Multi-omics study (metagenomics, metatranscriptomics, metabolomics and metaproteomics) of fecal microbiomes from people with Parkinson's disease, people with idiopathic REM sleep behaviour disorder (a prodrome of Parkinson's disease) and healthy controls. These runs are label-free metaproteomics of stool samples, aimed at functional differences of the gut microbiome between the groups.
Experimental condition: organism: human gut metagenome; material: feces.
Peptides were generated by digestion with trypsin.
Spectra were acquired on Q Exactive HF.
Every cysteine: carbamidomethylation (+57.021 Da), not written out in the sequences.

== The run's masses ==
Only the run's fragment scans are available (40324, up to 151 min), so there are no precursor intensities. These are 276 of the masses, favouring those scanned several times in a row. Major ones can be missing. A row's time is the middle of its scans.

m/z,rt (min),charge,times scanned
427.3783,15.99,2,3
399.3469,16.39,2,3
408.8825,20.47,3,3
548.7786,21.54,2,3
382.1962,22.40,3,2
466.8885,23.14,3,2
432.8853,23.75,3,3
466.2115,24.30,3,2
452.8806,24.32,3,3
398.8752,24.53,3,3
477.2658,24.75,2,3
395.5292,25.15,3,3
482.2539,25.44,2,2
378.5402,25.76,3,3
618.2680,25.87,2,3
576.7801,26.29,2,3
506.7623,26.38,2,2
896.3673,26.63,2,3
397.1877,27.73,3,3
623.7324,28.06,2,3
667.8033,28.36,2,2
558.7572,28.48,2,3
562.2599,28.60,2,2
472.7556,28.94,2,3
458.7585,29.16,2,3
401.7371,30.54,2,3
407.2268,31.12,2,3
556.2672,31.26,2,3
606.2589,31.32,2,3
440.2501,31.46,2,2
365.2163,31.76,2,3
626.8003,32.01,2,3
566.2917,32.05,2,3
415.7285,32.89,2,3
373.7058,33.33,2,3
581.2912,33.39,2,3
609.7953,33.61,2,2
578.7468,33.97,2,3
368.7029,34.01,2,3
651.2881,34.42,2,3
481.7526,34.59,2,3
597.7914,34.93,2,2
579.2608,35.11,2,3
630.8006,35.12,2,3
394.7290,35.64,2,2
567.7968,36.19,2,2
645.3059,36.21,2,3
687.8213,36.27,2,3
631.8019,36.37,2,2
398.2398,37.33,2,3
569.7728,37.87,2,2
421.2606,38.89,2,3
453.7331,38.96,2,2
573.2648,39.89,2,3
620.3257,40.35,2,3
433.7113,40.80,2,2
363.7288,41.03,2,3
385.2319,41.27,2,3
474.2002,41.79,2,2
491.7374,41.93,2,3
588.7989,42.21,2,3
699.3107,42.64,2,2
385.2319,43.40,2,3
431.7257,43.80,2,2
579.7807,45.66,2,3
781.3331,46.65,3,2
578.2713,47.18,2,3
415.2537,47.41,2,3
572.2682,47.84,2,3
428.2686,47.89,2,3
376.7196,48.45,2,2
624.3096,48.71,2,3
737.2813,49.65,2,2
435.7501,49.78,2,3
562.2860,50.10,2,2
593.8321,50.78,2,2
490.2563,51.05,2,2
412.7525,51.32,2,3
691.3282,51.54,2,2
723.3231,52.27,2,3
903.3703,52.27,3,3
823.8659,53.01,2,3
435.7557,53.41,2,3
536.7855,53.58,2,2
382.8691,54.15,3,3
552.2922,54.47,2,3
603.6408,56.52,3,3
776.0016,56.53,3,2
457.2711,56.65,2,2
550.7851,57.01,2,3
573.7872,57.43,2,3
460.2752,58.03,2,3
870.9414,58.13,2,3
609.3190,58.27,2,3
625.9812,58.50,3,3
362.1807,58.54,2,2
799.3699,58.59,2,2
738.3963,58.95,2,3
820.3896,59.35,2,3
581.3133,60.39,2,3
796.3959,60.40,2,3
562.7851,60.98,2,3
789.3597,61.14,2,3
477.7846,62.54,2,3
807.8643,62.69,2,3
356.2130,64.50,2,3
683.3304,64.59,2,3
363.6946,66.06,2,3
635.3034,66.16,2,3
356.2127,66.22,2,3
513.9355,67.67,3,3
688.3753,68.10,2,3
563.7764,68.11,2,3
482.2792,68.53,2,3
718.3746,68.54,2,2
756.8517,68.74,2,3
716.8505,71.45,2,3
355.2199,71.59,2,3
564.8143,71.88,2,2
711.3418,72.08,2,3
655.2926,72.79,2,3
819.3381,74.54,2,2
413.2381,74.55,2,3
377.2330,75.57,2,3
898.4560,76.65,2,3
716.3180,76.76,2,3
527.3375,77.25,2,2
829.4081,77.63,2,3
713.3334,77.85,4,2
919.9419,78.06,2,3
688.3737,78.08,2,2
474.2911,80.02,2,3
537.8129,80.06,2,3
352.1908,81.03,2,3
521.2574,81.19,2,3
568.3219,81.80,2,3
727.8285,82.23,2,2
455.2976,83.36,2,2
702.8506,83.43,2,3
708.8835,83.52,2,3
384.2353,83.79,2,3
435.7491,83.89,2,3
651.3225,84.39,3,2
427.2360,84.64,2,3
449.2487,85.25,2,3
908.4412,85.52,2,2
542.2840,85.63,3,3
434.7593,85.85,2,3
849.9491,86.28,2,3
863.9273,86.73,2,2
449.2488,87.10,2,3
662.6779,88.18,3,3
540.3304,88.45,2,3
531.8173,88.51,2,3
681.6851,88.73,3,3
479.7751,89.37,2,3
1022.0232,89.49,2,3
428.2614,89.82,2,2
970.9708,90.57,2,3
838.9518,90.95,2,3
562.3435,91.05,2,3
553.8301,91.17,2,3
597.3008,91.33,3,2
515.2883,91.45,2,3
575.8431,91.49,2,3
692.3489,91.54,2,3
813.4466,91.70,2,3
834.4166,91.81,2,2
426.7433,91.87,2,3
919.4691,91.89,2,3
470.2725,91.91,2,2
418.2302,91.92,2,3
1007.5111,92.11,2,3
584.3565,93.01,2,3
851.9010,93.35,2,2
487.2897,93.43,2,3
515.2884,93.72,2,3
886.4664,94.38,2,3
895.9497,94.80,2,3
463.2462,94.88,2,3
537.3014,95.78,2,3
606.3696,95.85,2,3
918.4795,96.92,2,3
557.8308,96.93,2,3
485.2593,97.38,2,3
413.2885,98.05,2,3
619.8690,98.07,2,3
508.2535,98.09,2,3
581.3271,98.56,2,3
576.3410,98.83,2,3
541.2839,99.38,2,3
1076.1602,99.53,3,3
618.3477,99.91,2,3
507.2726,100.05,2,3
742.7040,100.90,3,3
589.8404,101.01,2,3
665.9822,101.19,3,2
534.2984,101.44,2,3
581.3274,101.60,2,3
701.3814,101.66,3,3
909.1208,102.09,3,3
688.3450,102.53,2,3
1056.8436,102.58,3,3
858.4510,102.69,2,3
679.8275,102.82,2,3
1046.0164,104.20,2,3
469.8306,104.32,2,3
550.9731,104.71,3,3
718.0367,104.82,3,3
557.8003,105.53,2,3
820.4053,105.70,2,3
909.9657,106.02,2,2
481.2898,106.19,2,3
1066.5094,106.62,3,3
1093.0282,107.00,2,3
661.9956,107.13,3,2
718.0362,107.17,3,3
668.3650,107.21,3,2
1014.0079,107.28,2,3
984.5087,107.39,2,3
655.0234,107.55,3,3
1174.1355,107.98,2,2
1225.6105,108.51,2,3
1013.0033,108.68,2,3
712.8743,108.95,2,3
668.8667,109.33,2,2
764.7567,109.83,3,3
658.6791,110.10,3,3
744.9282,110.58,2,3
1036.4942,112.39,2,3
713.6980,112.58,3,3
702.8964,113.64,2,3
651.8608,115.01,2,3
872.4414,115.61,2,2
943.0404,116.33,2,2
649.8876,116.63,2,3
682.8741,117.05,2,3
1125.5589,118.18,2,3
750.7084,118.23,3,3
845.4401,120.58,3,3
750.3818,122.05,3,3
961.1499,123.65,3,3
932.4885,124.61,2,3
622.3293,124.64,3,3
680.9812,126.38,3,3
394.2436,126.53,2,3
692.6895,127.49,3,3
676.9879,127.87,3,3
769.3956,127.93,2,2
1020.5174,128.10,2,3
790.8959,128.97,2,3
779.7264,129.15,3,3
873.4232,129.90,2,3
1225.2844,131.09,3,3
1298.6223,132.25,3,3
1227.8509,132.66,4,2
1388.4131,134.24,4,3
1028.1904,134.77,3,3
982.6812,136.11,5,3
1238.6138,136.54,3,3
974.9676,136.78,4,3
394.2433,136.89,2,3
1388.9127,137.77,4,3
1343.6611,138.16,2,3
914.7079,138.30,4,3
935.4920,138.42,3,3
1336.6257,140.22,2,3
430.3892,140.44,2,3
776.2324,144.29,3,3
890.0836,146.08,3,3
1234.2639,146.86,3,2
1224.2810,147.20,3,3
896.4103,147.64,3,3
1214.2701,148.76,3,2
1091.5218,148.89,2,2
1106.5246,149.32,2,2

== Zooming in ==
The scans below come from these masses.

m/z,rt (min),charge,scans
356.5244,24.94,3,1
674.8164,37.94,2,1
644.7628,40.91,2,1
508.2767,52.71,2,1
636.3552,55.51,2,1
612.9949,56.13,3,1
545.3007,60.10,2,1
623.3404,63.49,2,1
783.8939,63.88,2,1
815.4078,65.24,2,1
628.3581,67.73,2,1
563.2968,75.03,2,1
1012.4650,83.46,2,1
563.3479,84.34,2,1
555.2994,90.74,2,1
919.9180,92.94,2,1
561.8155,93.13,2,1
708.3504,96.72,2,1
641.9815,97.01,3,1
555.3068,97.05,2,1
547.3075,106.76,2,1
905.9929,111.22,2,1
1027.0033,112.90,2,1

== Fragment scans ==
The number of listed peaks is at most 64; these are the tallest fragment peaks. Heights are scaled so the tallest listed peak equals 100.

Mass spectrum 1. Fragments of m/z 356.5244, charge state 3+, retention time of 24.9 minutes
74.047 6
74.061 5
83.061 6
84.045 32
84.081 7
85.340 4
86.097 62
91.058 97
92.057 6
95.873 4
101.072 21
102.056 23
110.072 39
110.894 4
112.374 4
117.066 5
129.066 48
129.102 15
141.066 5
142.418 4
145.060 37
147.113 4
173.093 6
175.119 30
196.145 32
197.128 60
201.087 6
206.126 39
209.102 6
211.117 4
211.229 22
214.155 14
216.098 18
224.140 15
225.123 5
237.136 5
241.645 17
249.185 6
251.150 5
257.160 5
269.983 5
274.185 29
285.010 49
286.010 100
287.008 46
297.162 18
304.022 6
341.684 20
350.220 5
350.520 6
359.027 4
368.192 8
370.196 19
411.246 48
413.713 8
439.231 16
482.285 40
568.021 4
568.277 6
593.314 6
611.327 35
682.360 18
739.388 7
Peak labels: 175.119 y1 +R, 274.185 y2 +V, 411.246 y3 +H, 206.126 y3²⁺, 482.285 y4 +A, 241.645 y4²⁺, 611.327 y5 +E, 682.360 y6 +A, 341.684 y6²⁺, 739.388 y7 +G, 370.196 y7²⁺, 413.713 y8²⁺ +S, 257.160 y2-NH3, 593.314 y5-H2O, 297.162 y5-H2O²⁺, 224.140 b2-H2O, 225.123 b2-NH3, 368.192 b4-H2O, 439.231 b5-H2O, 568.277 b6-H2O, 101.072 a1, 214.155 a2, 350.520 p-H2O³⁺, 117.066 internal SG-CO, 129.066 internal GA, 145.060 internal SG, 173.093 internal AE-CO, 201.087 internal AE, 209.102 internal AH, 216.098 internal SGA, 237.136 internal HV, 84.045 imm(E-H2O), 86.097 imm(L/I), 102.056 imm(E), 110.072 imm(H)
Peptide: QISGAEAHVR, 99%

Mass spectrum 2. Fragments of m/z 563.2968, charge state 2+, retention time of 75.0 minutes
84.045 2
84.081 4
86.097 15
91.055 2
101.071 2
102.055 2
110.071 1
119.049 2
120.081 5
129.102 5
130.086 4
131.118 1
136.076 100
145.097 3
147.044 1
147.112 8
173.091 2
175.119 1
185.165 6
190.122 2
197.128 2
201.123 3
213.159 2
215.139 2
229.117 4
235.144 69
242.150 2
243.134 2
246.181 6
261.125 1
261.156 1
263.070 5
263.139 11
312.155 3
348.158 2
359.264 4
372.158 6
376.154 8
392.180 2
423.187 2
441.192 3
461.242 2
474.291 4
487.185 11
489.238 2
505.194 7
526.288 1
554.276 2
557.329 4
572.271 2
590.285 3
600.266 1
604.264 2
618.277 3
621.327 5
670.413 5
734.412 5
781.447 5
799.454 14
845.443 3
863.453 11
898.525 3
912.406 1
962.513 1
Peak labels: 147.112 y1 +K, 246.181 y2 +V, 359.264 y3 +I, 474.291 y4 +D, 621.327 y5 +M[+15.9949], 734.412 y6 +I, 863.453 y7 +E, 962.513 y8 +V, 263.139 b2 +YV, 392.180 b3 +E, 129.102 y1-H2O, 130.086 y1-NH3, 557.329 y5-CH4SO, 670.413 y6-CH4SO, 799.454 y7-CH4SO, 845.443 y7-H2O, 898.525 y8-CH4SO, 235.144 a2, 185.165 internal IV-CO, 201.123 internal VE-CO, 213.159 internal IV, 215.139 internal EI-CO, 229.117 internal VE, 243.134 internal EI, 261.125 internal IM[+15.9949], 263.070 internal M[+15.9949]D, 376.154 internal IM[+15.9949]D, 489.238 internal VEIM[+15.9949], 505.194 internal EIM[+15.9949]D, 84.045 imm(E-H2O), 84.081 imm(K-NH3), 86.097 imm(L/I), 102.055 imm(E), 136.076 imm(Y)
Peptide: YVEIM[+15.9949]DIVK, 99%

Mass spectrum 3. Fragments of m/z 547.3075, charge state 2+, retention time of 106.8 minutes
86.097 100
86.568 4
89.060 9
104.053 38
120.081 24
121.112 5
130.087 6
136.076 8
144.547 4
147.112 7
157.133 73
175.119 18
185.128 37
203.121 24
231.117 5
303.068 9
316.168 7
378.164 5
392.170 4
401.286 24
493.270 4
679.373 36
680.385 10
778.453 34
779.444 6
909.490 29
Peak labels: 175.119 y1 +R, 401.286 y3 +LL, 679.373 y5 +YD, 778.453 y6 +V, 909.490 y7 +M, 185.128 b2 +AL, 316.168 b3 +M, 157.133 a2, 203.121 internal MV-CO, 231.117 internal MV, 378.164 internal VYD, 86.097 imm(L/I), 104.053 imm(M), 136.076 imm(Y), 680.385 y5+i, 779.444 y6+i
Peptide: ALMVYDLLR, 99%

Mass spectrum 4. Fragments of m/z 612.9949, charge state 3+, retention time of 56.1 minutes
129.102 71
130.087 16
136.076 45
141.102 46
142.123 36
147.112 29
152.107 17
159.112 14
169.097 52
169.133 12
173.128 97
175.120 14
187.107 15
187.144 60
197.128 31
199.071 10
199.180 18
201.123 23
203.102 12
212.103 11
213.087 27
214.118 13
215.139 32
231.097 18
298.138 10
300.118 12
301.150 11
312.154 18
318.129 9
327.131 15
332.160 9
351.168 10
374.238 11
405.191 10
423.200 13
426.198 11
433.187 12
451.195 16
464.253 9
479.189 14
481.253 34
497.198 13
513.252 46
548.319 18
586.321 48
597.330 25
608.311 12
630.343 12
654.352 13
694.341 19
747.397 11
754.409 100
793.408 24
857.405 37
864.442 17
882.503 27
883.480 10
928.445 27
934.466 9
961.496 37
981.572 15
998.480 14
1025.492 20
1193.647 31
Peak labels: 147.112 y1 +K, 374.238 y3 +NI, 586.321 y5 +PD, 754.409 y7 +PA, 882.503 y8 +K, 981.572 y9 +V, 1193.647 y11 +PD, 597.330 y11²⁺, 654.352 y12²⁺ +N, 747.397 y14²⁺ +SV, 215.139 b2 +LT, 129.102 y1-H2O, 130.087 y1-NH3, 197.128 b2-H2O, 187.144 a2, 300.118 internal TES-H2O, 301.150 internal SVN, 312.154 internal PDV, 318.129 internal TES, 327.131 internal NPD, 426.198 internal VNPD, 608.311 internal PAPDNI
Peptide: LTESVNPDVKPAPDNIK, 99%

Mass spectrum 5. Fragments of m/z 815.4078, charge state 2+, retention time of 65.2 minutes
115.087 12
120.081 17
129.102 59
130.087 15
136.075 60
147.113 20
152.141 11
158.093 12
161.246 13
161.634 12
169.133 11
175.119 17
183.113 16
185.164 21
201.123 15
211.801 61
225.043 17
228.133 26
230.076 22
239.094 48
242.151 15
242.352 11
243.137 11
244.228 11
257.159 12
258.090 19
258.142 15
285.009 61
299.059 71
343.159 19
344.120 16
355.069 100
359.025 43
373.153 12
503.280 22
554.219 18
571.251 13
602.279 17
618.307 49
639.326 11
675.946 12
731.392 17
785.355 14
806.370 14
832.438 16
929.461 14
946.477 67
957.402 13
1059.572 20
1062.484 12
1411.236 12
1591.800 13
Peak labels: 147.113 y1 +K, 503.280 y4 +DLQ, 618.307 y5 +D, 731.392 y6 +I, 832.438 y7 +T, 946.477 y8 +N, 1059.572 y9 +I, 228.133 b2 +IN, 343.159 b3 +D, 571.251 b5 +NN, 129.102 y1-H2O, 130.087 y1-NH3, 257.159 y2-H2O, 258.142 y2-NH3, 929.461 y8-NH3, 554.219 b5-NH3, 344.120 internal NDN
Peptide: INDNNINTIDDLQK, 99%

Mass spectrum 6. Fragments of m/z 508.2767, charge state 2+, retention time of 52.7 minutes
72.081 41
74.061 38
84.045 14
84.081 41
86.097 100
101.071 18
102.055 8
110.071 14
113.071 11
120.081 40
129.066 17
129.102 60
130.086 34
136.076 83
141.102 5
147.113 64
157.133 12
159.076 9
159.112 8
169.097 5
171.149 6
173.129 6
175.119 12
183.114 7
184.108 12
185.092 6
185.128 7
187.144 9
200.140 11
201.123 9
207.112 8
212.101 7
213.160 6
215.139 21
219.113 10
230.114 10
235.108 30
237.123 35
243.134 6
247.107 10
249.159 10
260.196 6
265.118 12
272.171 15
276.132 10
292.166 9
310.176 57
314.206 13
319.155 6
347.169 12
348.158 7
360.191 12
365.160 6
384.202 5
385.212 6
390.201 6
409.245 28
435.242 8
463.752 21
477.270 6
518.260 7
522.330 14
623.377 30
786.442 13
Peak labels: 147.113 y1 +K, 310.176 y2 +Y, 409.245 y3 +V, 522.330 y4 +I, 623.377 y5 +T, 786.442 y6 +Y, 129.066 b2 +AG, 230.114 b3 +T, 129.102 y1-H2O, 130.086 y1-NH3, 292.166 y2-H2O, 385.212 y6-NH3²⁺, 435.242 y7-H2O²⁺, 463.752 y8-H2O²⁺, 212.101 b3-H2O, 101.071 a2, 159.076 internal GT, 187.144 internal TI-CO, 213.160 internal IV, 215.139 internal TI, 237.123 internal TY-CO, 247.107 internal TY-H2O, 265.118 internal TY, 314.206 internal TIV, 477.270 internal YTIV, 72.081 imm(V), 74.061 imm(T), 84.081 imm(K-NH3), 86.097 imm(L/I), 136.076 imm(Y)
Peptide: AGTYTIVYK, 98%

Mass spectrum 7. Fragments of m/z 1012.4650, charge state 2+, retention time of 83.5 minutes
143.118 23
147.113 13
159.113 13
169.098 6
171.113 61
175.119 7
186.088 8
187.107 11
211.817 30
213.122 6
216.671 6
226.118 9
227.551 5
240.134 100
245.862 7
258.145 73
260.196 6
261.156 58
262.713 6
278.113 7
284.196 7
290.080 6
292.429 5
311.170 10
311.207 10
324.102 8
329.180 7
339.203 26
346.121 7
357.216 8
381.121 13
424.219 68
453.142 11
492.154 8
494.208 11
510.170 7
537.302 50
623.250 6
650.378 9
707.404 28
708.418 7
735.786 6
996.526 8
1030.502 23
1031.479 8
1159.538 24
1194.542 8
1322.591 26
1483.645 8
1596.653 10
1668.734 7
Peak labels: 147.113 y1 +K, 261.156 y2 +N, 424.219 y3 +Y, 537.302 y4 +I, 650.378 y5 +I, 707.404 y6 +G, 1030.502 y8 +CY, 1159.538 y9 +E, 1322.591 y10 +Y, 1596.653 y12 +NC, 171.113 b2 +VA, 258.145 b3 +S, 357.216 b4 +V, 240.134 b3-H2O, 339.203 b4-H2O, 143.118 a2, 159.113 internal SV-CO, 169.098 internal SV-H2O, 186.088 internal AN, 187.107 internal SV, 278.113 internal YN, 284.196 internal GII, 290.080 internal EC, 324.102 internal CY, 329.180 internal ASVA, 346.121 internal ANC, 381.121 internal CYG, 453.142 internal CYE, 494.208 internal CYGI, 510.170 internal ECYG, 708.418 y6+i
Peptide: VASVANCYECYGIIYNK, 99%

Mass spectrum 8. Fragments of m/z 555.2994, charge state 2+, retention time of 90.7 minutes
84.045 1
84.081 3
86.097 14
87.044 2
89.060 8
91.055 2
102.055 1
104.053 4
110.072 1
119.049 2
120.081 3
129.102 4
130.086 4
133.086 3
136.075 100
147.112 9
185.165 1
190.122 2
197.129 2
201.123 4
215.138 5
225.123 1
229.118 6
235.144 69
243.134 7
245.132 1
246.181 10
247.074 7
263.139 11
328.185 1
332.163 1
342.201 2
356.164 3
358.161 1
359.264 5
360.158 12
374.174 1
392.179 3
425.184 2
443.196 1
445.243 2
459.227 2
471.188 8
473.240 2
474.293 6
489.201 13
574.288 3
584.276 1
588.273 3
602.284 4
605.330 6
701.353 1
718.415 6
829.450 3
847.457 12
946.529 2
Against scan 2, this peptide measures about 15.99 Da lighter. The peaks in common include that scan's b2, b3, y1, y2, y3 and y4. Moved by the same mass: that scan's y5 to 605.330, y6 to 718.415, y7 to 847.457, y8 to 946.529.
Peak labels: 147.112 y1 +K, 246.181 y2 +V, 359.264 y3 +I, 474.293 y4 +D, 605.330 y5 +M, 718.415 y6 +I, 847.457 y7 +E, 946.529 y8 +V, 263.139 b2 +YV, 392.179 b3 +E, 129.102 y1-H2O, 130.086 y1-NH3, 829.450 y7-H2O, 374.174 b3-H2O, 235.144 a2, 201.123 internal VE-CO, 215.138 internal EI-CO, 225.123 internal EI-H2O, 229.118 internal VE, 243.134 internal EI, 245.132 internal IM, 247.074 internal MD, 328.185 internal DIV, 342.201 internal VEI, 360.158 internal IMD, 459.227 internal MDIV, 473.240 internal VEIM, 489.201 internal EIMD, 84.045 imm(E-H2O), 84.081 imm(K-NH3), 86.097 imm(L/I), 102.055 imm(E), 104.053 imm(M), 136.075 imm(Y)
Peptide: YVEIMDIVK, 99%

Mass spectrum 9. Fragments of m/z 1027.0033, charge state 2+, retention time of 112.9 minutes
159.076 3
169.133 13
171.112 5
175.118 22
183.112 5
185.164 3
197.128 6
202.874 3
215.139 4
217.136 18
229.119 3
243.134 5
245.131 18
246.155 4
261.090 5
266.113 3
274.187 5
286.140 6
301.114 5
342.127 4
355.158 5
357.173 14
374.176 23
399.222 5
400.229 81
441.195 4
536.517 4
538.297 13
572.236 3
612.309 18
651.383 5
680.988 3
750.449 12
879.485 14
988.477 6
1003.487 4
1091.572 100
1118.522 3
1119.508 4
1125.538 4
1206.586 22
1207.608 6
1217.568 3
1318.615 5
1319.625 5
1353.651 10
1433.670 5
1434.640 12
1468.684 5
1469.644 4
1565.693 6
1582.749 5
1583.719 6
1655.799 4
Peak labels: 175.118 y1 +R, 274.187 y2 +V, 538.297 y4 +TY, 651.383 y5 +I, 750.449 y6 +V, 879.485 y7 +E, 1091.572 y9 +PD, 1206.586 y10 +D, 1353.651 y11 +F, 1468.684 y12 +D, 1582.749 y13 +N, 171.112 b2 +LG, 399.222 b4 +ID, 1565.693 y13-NH3, 197.128 internal IT-H2O, 215.139 internal IT, 229.119 internal ID, 286.140 internal GID, 301.114 internal DAN, 342.127 internal PDE, 357.173 internal GIDA, 441.195 internal PDEV, 1207.608 y10+i
Peptide: LGIDANDFDPDEVITYVR selected as M+1, 99%

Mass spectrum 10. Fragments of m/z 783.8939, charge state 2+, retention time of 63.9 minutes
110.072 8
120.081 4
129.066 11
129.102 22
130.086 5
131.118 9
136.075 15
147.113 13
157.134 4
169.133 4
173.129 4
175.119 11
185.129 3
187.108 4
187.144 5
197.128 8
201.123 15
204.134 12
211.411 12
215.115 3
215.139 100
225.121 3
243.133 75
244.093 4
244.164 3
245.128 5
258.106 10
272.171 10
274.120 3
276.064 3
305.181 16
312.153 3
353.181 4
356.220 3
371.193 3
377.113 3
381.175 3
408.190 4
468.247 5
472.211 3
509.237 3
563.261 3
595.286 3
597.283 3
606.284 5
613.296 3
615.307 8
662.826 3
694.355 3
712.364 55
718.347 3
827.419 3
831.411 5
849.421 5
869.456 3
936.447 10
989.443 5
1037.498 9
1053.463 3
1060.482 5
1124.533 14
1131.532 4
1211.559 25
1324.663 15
Peak labels: 147.113 y1 +K, 204.134 y2 +G, 305.181 y3 +T, 468.247 y4 +Y, 615.307 y5 +F, 712.364 y6 +P, 849.421 y7 +H, 936.447 y8 +S, 1037.498 y9 +T, 1124.533 y10 +S, 1211.559 y11 +S, 606.284 y11²⁺, 1324.663 y12 +I, 662.826 y12²⁺, 243.133 b2 +IE, 356.220 b3 +I, 718.347 b7, 129.102 y1-H2O, 130.086 y1-NH3, 187.108 y2-NH3, 694.355 y6-H2O, 831.411 y7-H2O, 225.121 b2-H2O, 215.139 a2, 173.129 internal IS-CO, 201.123 internal IS, 245.128 internal PF, 408.190 internal PFY, 509.237 internal PFYT, 110.072 imm(H), 120.081 imm(F), 136.075 imm(Y)
Peptide: IEISSTSHPFYTGK, 99%

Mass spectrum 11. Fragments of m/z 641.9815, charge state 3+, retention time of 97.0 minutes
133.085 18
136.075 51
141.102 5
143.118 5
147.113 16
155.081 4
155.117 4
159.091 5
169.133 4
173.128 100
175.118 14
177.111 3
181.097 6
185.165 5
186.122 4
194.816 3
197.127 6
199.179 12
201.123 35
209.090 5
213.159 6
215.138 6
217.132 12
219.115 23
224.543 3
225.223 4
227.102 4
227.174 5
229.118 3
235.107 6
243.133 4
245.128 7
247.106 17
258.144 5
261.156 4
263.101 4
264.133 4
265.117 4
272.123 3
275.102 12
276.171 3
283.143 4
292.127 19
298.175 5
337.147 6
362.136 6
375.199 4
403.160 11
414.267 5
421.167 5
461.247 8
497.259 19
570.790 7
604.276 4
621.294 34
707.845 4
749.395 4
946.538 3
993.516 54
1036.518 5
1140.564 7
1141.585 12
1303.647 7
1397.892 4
Peak labels: 175.118 y1 +R, 749.395 y6, 375.199 y6²⁺, 993.516 y8 +PF, 497.259 y8²⁺, 1140.564 y9 +F, 570.790 y9²⁺, 201.123 b2 +SL, 621.294 b5 +EYQ, 1303.647 b10, 707.845 y11-NH3²⁺, 173.128 a2, 209.090 internal PE-H2O, 215.138 internal LE-CO, 217.132 internal FP-CO, 227.102 internal PE, 243.133 internal LE, 245.128 internal FP, 264.133 internal YQ-CO, 276.171 internal FK, 292.127 internal YQ, 403.160 internal EYQ-H2O, 421.167 internal EYQ, 136.075 imm(Y)
Peptide: SLEYQYFPFKPEGYR, 99%

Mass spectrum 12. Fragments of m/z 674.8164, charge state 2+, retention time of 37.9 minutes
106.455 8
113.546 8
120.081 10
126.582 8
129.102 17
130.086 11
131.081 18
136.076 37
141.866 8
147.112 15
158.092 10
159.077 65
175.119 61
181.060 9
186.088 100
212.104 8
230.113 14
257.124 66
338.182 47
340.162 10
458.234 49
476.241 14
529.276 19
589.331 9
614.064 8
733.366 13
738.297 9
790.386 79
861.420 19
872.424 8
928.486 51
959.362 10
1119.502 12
Peak labels: 175.119 y1 +R, 458.234 y4 +PAD, 529.276 y5 +A, 733.366 y7 +GF, 790.386 y8 +G, 861.420 y9 +A, 1119.502 y12 +SGN, 159.077 b2 +SA, 230.113 b3 +A, 158.092 y1-NH3, 212.104 b3-H2O, 131.081 a2, 186.088 internal NA, 120.081 imm(F)
Peptide: SAASGNAGGFAPADR, 99%

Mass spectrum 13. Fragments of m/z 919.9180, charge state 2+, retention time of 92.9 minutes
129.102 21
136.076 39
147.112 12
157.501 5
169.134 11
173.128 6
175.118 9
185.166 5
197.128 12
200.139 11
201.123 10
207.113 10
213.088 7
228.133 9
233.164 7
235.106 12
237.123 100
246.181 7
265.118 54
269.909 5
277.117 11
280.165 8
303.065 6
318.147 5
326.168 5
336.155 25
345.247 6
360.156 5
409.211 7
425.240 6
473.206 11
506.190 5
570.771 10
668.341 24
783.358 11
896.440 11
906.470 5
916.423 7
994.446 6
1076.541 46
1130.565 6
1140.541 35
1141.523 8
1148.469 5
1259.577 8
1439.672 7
Peak labels: 147.112 y1 +K, 246.181 y2 +V, 345.247 y3 +V, 668.341 y5 +YC, 783.358 y6 +D, 896.440 y7 +L, 1140.541 y9 +PM[+15.9949], 570.771 y9²⁺, 265.118 b2 +TY, 336.155 b3 +A, 129.102 y1-H2O, 1076.541 y9-CH4SO, 1439.672 y12-CH4SO, 318.147 b3-H2O, 237.123 a2, 207.113 internal YA-CO, 235.106 internal YA, 277.117 internal FE, 473.206 internal PM[+15.9949]LD, 136.076 imm(Y)
Peptide: TYASFEPM[+15.9949]LDYCVVK, 99%

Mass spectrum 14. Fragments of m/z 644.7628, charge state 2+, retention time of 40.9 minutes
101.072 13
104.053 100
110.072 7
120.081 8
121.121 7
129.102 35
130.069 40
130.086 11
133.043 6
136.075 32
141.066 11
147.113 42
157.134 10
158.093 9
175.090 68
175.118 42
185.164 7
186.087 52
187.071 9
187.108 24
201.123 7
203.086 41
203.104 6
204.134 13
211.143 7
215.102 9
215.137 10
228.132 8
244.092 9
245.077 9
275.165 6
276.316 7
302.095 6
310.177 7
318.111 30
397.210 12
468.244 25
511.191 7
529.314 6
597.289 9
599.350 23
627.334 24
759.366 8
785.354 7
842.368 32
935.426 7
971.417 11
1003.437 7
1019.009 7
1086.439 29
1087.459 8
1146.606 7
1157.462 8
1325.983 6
Peak labels: 147.113 y1 +K, 310.177 y2 +Y, 397.210 y3 +S, 468.244 y4 +A, 597.289 y5 +E, 785.354 y7 +GM, 842.368 y8 +G, 971.417 y9 +E, 1086.439 y10 +D, 1157.462 y11 +A, 203.086 b2 +MA, 318.111 b3 +D, 129.102 y1-H2O, 130.086 y1-NH3, 175.090 a2, 187.071 internal AD, 244.092 internal EGG, 245.077 internal DE, 302.095 internal DEG, 104.053 imm(M), 136.075 imm(Y), 1087.459 y10+i
Peptide: MADEGGMEASYK, 99%

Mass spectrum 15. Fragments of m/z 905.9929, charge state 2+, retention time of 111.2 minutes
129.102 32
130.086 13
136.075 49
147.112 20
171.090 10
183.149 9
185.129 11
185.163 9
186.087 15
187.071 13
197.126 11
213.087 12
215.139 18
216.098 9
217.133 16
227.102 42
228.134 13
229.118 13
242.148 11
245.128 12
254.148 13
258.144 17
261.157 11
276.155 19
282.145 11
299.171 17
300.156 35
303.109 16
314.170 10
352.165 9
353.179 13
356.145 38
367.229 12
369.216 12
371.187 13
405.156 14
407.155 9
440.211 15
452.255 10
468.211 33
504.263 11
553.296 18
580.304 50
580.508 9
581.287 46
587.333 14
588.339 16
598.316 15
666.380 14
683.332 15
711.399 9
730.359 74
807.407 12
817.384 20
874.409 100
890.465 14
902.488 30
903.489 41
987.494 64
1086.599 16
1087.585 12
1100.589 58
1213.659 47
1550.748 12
Peak labels: 147.112 y1 +K, 276.155 y2 +E, 504.263 y4 +EV, 730.359 y6 +PE, 817.384 y7 +S, 874.409 y8 +G, 987.494 y9 +L, 1100.589 y10 +I, 1213.659 y11 +I, 187.071 b2 +EG, 300.156 b3 +L, 371.187 b4 +A, 598.316 b6 +NL, 711.399 b7 +I, 129.102 y1-H2O, 130.086 y1-NH3, 258.144 y2-H2O, 282.145 b3-H2O, 353.179 b4-H2O, 468.211 b5-NH3, 580.304 b6-H2O, 581.287 b6-NH3, 185.129 internal LA, 186.087 internal AN, 227.102 internal PE, 228.134 internal NL, 229.118 internal EV, 242.148 internal GLA, 299.171 internal LAN, 356.145 internal PEE
Peptide: EGLANLIILGSPEEVEK, 99%

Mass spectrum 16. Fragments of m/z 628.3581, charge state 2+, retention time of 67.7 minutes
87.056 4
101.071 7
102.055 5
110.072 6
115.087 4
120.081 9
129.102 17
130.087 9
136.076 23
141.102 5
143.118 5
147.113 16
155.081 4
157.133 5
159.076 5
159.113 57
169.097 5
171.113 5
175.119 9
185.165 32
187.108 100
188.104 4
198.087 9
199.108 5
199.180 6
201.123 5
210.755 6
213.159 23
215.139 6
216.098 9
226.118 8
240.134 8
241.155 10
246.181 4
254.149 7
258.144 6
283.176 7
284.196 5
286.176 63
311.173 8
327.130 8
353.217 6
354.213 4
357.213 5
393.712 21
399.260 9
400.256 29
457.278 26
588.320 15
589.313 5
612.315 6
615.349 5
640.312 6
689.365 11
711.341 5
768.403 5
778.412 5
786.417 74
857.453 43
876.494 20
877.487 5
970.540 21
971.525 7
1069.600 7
Peak labels: 147.113 y1 +K, 246.181 y2 +V, 400.256 y4 +PG, 457.278 y5 +G, 588.320 y6 +M, 689.365 y7 +T, 786.417 y8 +P, 393.712 y8²⁺, 857.453 y9 +A, 970.540 y10 +I, 1069.600 y11 +V, 187.108 b2 +SV, 286.176 b3 +V, 399.260 b4 +I, 129.102 y1-H2O, 130.087 y1-NH3, 768.403 y8-H2O, 169.097 b2-H2O, 159.113 a2, 155.081 internal GP, 171.113 internal PT-CO, 185.165 internal VI-CO, 199.108 internal PT, 213.159 internal VI, 254.149 internal PGV, 284.196 internal VIA, 311.173 internal GPGV
Peptide: SVVIAPTMGPGVK, 99%

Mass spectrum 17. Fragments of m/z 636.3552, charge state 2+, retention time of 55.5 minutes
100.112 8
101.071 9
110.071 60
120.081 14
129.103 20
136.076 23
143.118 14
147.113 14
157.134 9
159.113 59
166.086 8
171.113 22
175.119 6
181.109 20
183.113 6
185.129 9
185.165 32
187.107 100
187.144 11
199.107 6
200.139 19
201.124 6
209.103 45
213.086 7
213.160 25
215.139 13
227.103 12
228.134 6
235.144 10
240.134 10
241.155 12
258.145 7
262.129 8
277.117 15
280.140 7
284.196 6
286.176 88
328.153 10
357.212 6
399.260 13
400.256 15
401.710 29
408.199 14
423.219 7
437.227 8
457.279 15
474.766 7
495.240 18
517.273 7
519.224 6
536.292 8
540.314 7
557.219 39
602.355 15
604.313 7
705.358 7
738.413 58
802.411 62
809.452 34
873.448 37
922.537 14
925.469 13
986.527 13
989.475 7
Against scan 16, this peptide measures about 15.99 Da heavier. Shared peaks include that scan's b2, b3, b4, y1, y4 and y5. Moved by the same mass, divided by the ion's charge: scan 16's y6 to 604.313, y7 to 705.358, y8 to 802.411, y8²⁺ to 401.710, y9 to 873.448.
Peak labels: 147.113 y1 +K, 400.256 y4 +PGV, 457.279 y5 +G, 604.313 y6 +M[+15.9949], 705.358 y7 +T, 802.411 y8 +P, 401.710 y8²⁺, 873.448 y9 +A, 437.227 y9²⁺, 986.527 y10 +I, 187.107 b2 +SV, 286.176 b3 +V, 399.260 b4 +I, 129.103 y1-H2O, 540.314 y6-CH4SO, 738.413 y8-CH4SO, 809.452 y9-CH4SO, 922.537 y10-CH4SO, 159.113 a2, 284.196 internal VIA
Peptide: SVVIAPTM[+15.9949]GPGVK, 99%

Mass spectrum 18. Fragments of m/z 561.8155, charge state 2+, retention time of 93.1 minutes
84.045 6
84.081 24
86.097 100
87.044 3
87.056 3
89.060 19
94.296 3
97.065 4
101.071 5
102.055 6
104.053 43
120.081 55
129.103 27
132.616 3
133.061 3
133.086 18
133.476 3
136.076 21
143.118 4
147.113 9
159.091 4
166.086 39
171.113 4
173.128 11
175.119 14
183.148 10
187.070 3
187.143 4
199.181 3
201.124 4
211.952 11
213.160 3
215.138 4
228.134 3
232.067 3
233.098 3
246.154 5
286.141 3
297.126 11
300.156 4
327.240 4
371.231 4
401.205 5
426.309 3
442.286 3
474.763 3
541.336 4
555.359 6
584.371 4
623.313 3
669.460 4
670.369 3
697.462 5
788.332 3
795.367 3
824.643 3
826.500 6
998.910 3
Peak labels: 166.086 y1 +F, 297.126 y2 +M, 327.240 b3 +KVV, 426.309 b4 +V, 584.371 b6 +TG, 697.462 b7 +I, 826.500 b8 +E, 669.460 a7, 143.118 internal GI-CO, 171.113 internal GI, 173.128 internal VT-CO, 201.124 internal VT, 300.156 internal GIE, 371.231 internal VTGI, 401.205 internal TGIE, 84.045 imm(E-H2O), 84.081 imm(K-NH3), 86.097 imm(L/I), 102.055 imm(E), 104.053 imm(M), 120.081 imm(F)
Peptide: KVVVTGIEMF, 99%

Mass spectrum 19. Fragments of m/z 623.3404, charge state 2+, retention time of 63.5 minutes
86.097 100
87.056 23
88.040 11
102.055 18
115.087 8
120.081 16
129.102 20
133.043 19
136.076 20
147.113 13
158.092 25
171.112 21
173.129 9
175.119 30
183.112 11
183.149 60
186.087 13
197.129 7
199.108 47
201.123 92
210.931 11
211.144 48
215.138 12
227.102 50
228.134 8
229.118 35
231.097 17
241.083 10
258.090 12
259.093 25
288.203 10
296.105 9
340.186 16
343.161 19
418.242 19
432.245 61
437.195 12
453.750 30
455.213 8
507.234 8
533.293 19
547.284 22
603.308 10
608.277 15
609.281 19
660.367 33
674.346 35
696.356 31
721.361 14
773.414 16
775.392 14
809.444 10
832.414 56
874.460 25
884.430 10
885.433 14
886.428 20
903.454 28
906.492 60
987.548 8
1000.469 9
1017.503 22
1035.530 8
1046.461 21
Peak labels: 147.113 y1 +K, 432.245 y4 +PST, 533.293 y5 +T, 696.356 y6 +Y, 809.444 y7 +I, 906.492 y8 +P, 453.750 y8²⁺, 1035.530 y9 +E, 211.144 b2 +LP, 340.186 b3 +E, 129.102 y1-H2O, 183.149 a2, 86.097 imm(L/I), 102.055 imm(E), 136.076 imm(Y)
Peptide: LPEPIYTPSTK, 99%

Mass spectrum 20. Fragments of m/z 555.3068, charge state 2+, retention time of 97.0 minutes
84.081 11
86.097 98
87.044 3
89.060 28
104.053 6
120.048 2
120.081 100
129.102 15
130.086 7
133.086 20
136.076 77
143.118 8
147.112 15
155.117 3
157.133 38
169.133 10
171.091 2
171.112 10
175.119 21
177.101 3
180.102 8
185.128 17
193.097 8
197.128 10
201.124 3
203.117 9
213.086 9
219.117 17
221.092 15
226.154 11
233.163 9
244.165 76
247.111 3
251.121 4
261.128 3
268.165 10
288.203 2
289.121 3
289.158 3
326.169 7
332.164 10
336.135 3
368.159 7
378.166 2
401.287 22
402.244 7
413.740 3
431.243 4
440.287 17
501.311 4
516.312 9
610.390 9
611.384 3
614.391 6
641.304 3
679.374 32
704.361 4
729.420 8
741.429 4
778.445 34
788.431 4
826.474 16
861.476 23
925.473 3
Compared with scan 3, the neutral mass is about 16.00 Da heavier. Recurring here: scan 3's b2, y1, y3, y5 and y6. Shifted by that mass: scan 3's b3 to 332.164, y7 to 925.473.
Peak labels: 175.119 y1 +R, 288.203 y2 +L, 401.287 y3 +L, 516.312 y4 +D, 679.374 y5 +Y, 778.445 y6 +V, 925.473 y7 +M[+15.9949], 185.128 b2 +AL, 332.164 b3 +M[+15.9949], 861.476 y7-CH4SO, 268.165 b3-CH4SO, 157.133 a2, 378.166 internal VYD, 86.097 imm(L/I), 104.053 imm(M), 136.076 imm(Y)
Peptide: ALM[+15.9949]VYDLLR, 99%

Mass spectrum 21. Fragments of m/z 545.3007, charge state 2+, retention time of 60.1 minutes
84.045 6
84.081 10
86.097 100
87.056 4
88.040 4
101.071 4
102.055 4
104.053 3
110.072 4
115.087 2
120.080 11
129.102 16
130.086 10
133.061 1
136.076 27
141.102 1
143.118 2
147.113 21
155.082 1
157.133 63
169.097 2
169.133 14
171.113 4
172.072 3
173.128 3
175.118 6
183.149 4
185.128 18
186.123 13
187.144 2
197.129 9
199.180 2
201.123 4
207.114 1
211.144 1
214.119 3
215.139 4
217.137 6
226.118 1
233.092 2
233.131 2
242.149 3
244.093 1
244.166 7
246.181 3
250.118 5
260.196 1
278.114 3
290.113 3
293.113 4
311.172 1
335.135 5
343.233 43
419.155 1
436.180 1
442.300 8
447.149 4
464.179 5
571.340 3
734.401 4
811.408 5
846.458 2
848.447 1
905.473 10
Peak labels: 147.113 y1 +K, 246.181 y2 +V, 343.233 y3 +P, 442.300 y4 +V, 571.340 y5 +E, 734.401 y6 +Y, 848.447 y7 +N, 905.473 y8 +G, 185.128 b2 +AL, 242.149 b3 +G, 129.102 y1-H2O, 130.086 y1-NH3, 157.133 a2, 143.118 internal LG-CO, 169.133 internal VP-CO, 171.113 internal LG, 172.072 internal GN, 197.129 internal VP, 250.118 internal NY-CO, 278.114 internal NY, 293.113 internal YE, 335.135 internal GNY, 464.179 internal GNYE, 84.045 imm(E-H2O), 84.081 imm(K-NH3), 86.097 imm(L/I), 87.056 imm(N), 102.055 imm(E), 136.076 imm(Y)
Peptide: ALGNYEVPVK, 99%

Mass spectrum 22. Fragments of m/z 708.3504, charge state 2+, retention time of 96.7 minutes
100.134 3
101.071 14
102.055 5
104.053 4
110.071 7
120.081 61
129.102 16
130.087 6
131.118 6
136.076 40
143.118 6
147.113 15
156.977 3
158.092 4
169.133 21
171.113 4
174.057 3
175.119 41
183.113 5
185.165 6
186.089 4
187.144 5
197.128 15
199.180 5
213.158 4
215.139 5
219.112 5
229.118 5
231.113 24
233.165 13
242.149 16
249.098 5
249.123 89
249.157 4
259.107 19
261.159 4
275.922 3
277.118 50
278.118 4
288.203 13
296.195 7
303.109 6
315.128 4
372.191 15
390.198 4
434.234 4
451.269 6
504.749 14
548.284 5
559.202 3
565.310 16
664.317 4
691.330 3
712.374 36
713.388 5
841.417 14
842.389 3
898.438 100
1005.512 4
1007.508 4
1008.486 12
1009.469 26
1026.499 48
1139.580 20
Peak labels: 175.119 y1 +R, 288.203 y2 +L, 451.269 y3 +Y, 565.310 y4 +N, 712.374 y5 +F, 841.417 y6 +E, 898.438 y7 +G, 1026.499 y8 +Q, 1139.580 y9 +L, 277.118 b2 +EF, 390.198 b3 +L, 158.092 y1-NH3, 434.234 y3-NH3, 548.284 y4-NH3, 1008.486 y8-H2O, 1009.469 y8-NH3, 504.749 y8-H2O²⁺, 259.107 b2-H2O, 372.191 b3-H2O, 102.055 a1, 249.123 a2, 186.089 internal QG, 233.165 internal FL-CO, 242.149 internal LQ, 261.159 internal FL, 278.118 internal NY, 315.128 internal QGE, 101.071 imm(Q), 120.081 imm(F), 136.076 imm(Y), 713.388 y5+i
Peptide: EFLQGEFNYLR, 99%

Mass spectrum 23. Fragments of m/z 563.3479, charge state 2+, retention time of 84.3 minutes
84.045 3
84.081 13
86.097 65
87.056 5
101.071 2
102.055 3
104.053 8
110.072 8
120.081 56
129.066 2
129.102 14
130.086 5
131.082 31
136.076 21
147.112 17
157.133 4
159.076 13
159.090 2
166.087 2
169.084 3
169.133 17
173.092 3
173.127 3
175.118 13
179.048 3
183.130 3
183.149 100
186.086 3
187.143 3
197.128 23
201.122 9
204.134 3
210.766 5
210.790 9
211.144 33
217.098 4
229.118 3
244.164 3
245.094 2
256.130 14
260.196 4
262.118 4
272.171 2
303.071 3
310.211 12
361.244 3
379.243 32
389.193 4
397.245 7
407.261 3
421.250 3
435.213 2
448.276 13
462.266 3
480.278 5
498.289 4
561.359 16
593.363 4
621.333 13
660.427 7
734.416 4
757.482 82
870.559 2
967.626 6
Peak labels: 147.112 y1 +K, 260.196 y2 +L, 361.244 y3 +T, 448.276 y4 +S, 561.359 y5 +I, 660.427 y6 +V, 757.482 y7 +P, 379.243 y7²⁺, 870.559 y8 +L, 159.076 b2 +SA, 256.130 b3 +P, 129.102 y1-H2O, 130.086 y1-NH3, 131.082 a2, 169.133 internal PV-CO, 173.127 internal IS-CO, 183.149 internal PL-CO, 197.128 internal PV, 201.122 internal IS, 211.144 internal PL, 310.211 internal LPV, 397.245 internal PVIS, 407.261 internal PLPV, 498.289 internal PVIST, 84.081 imm(K-NH3), 86.097 imm(L/I)
Peptide: SAPLPVISTLK, 99%

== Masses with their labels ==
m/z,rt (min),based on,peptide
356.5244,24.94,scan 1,QISGAEAHVR
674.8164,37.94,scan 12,SAASGNAGGFAPADR
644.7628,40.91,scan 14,MADEGGMEASYK
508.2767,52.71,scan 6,AGTYTIVYK
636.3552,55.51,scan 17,SVVIAPTM[+15.9949]GPGVK
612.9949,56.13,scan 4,LTESVNPDVKPAPDNIK
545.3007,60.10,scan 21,ALGNYEVPVK
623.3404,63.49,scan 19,LPEPIYTPSTK
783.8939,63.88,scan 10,IEISSTSHPFYTGK
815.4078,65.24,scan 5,INDNNINTIDDLQK
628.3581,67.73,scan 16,SVVIAPTMGPGVK
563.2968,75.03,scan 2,YVEIM[+15.9949]DIVK
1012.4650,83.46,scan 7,VASVANCYECYGIIYNK
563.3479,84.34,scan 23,SAPLPVISTLK
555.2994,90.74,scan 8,YVEIMDIVK
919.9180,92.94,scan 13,TYASFEPM[+15.9949]LDYCVVK
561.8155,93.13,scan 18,KVVVTGIEMF
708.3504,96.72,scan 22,EFLQGEFNYLR
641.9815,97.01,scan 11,SLEYQYFPFKPEGYR
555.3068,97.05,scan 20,ALM[+15.9949]VYDLLR
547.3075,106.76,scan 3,ALMVYDLLR
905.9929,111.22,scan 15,EGLANLIILGSPEEVEK
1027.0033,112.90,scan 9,LGIDANDFDPDEVITYVR selected as M+1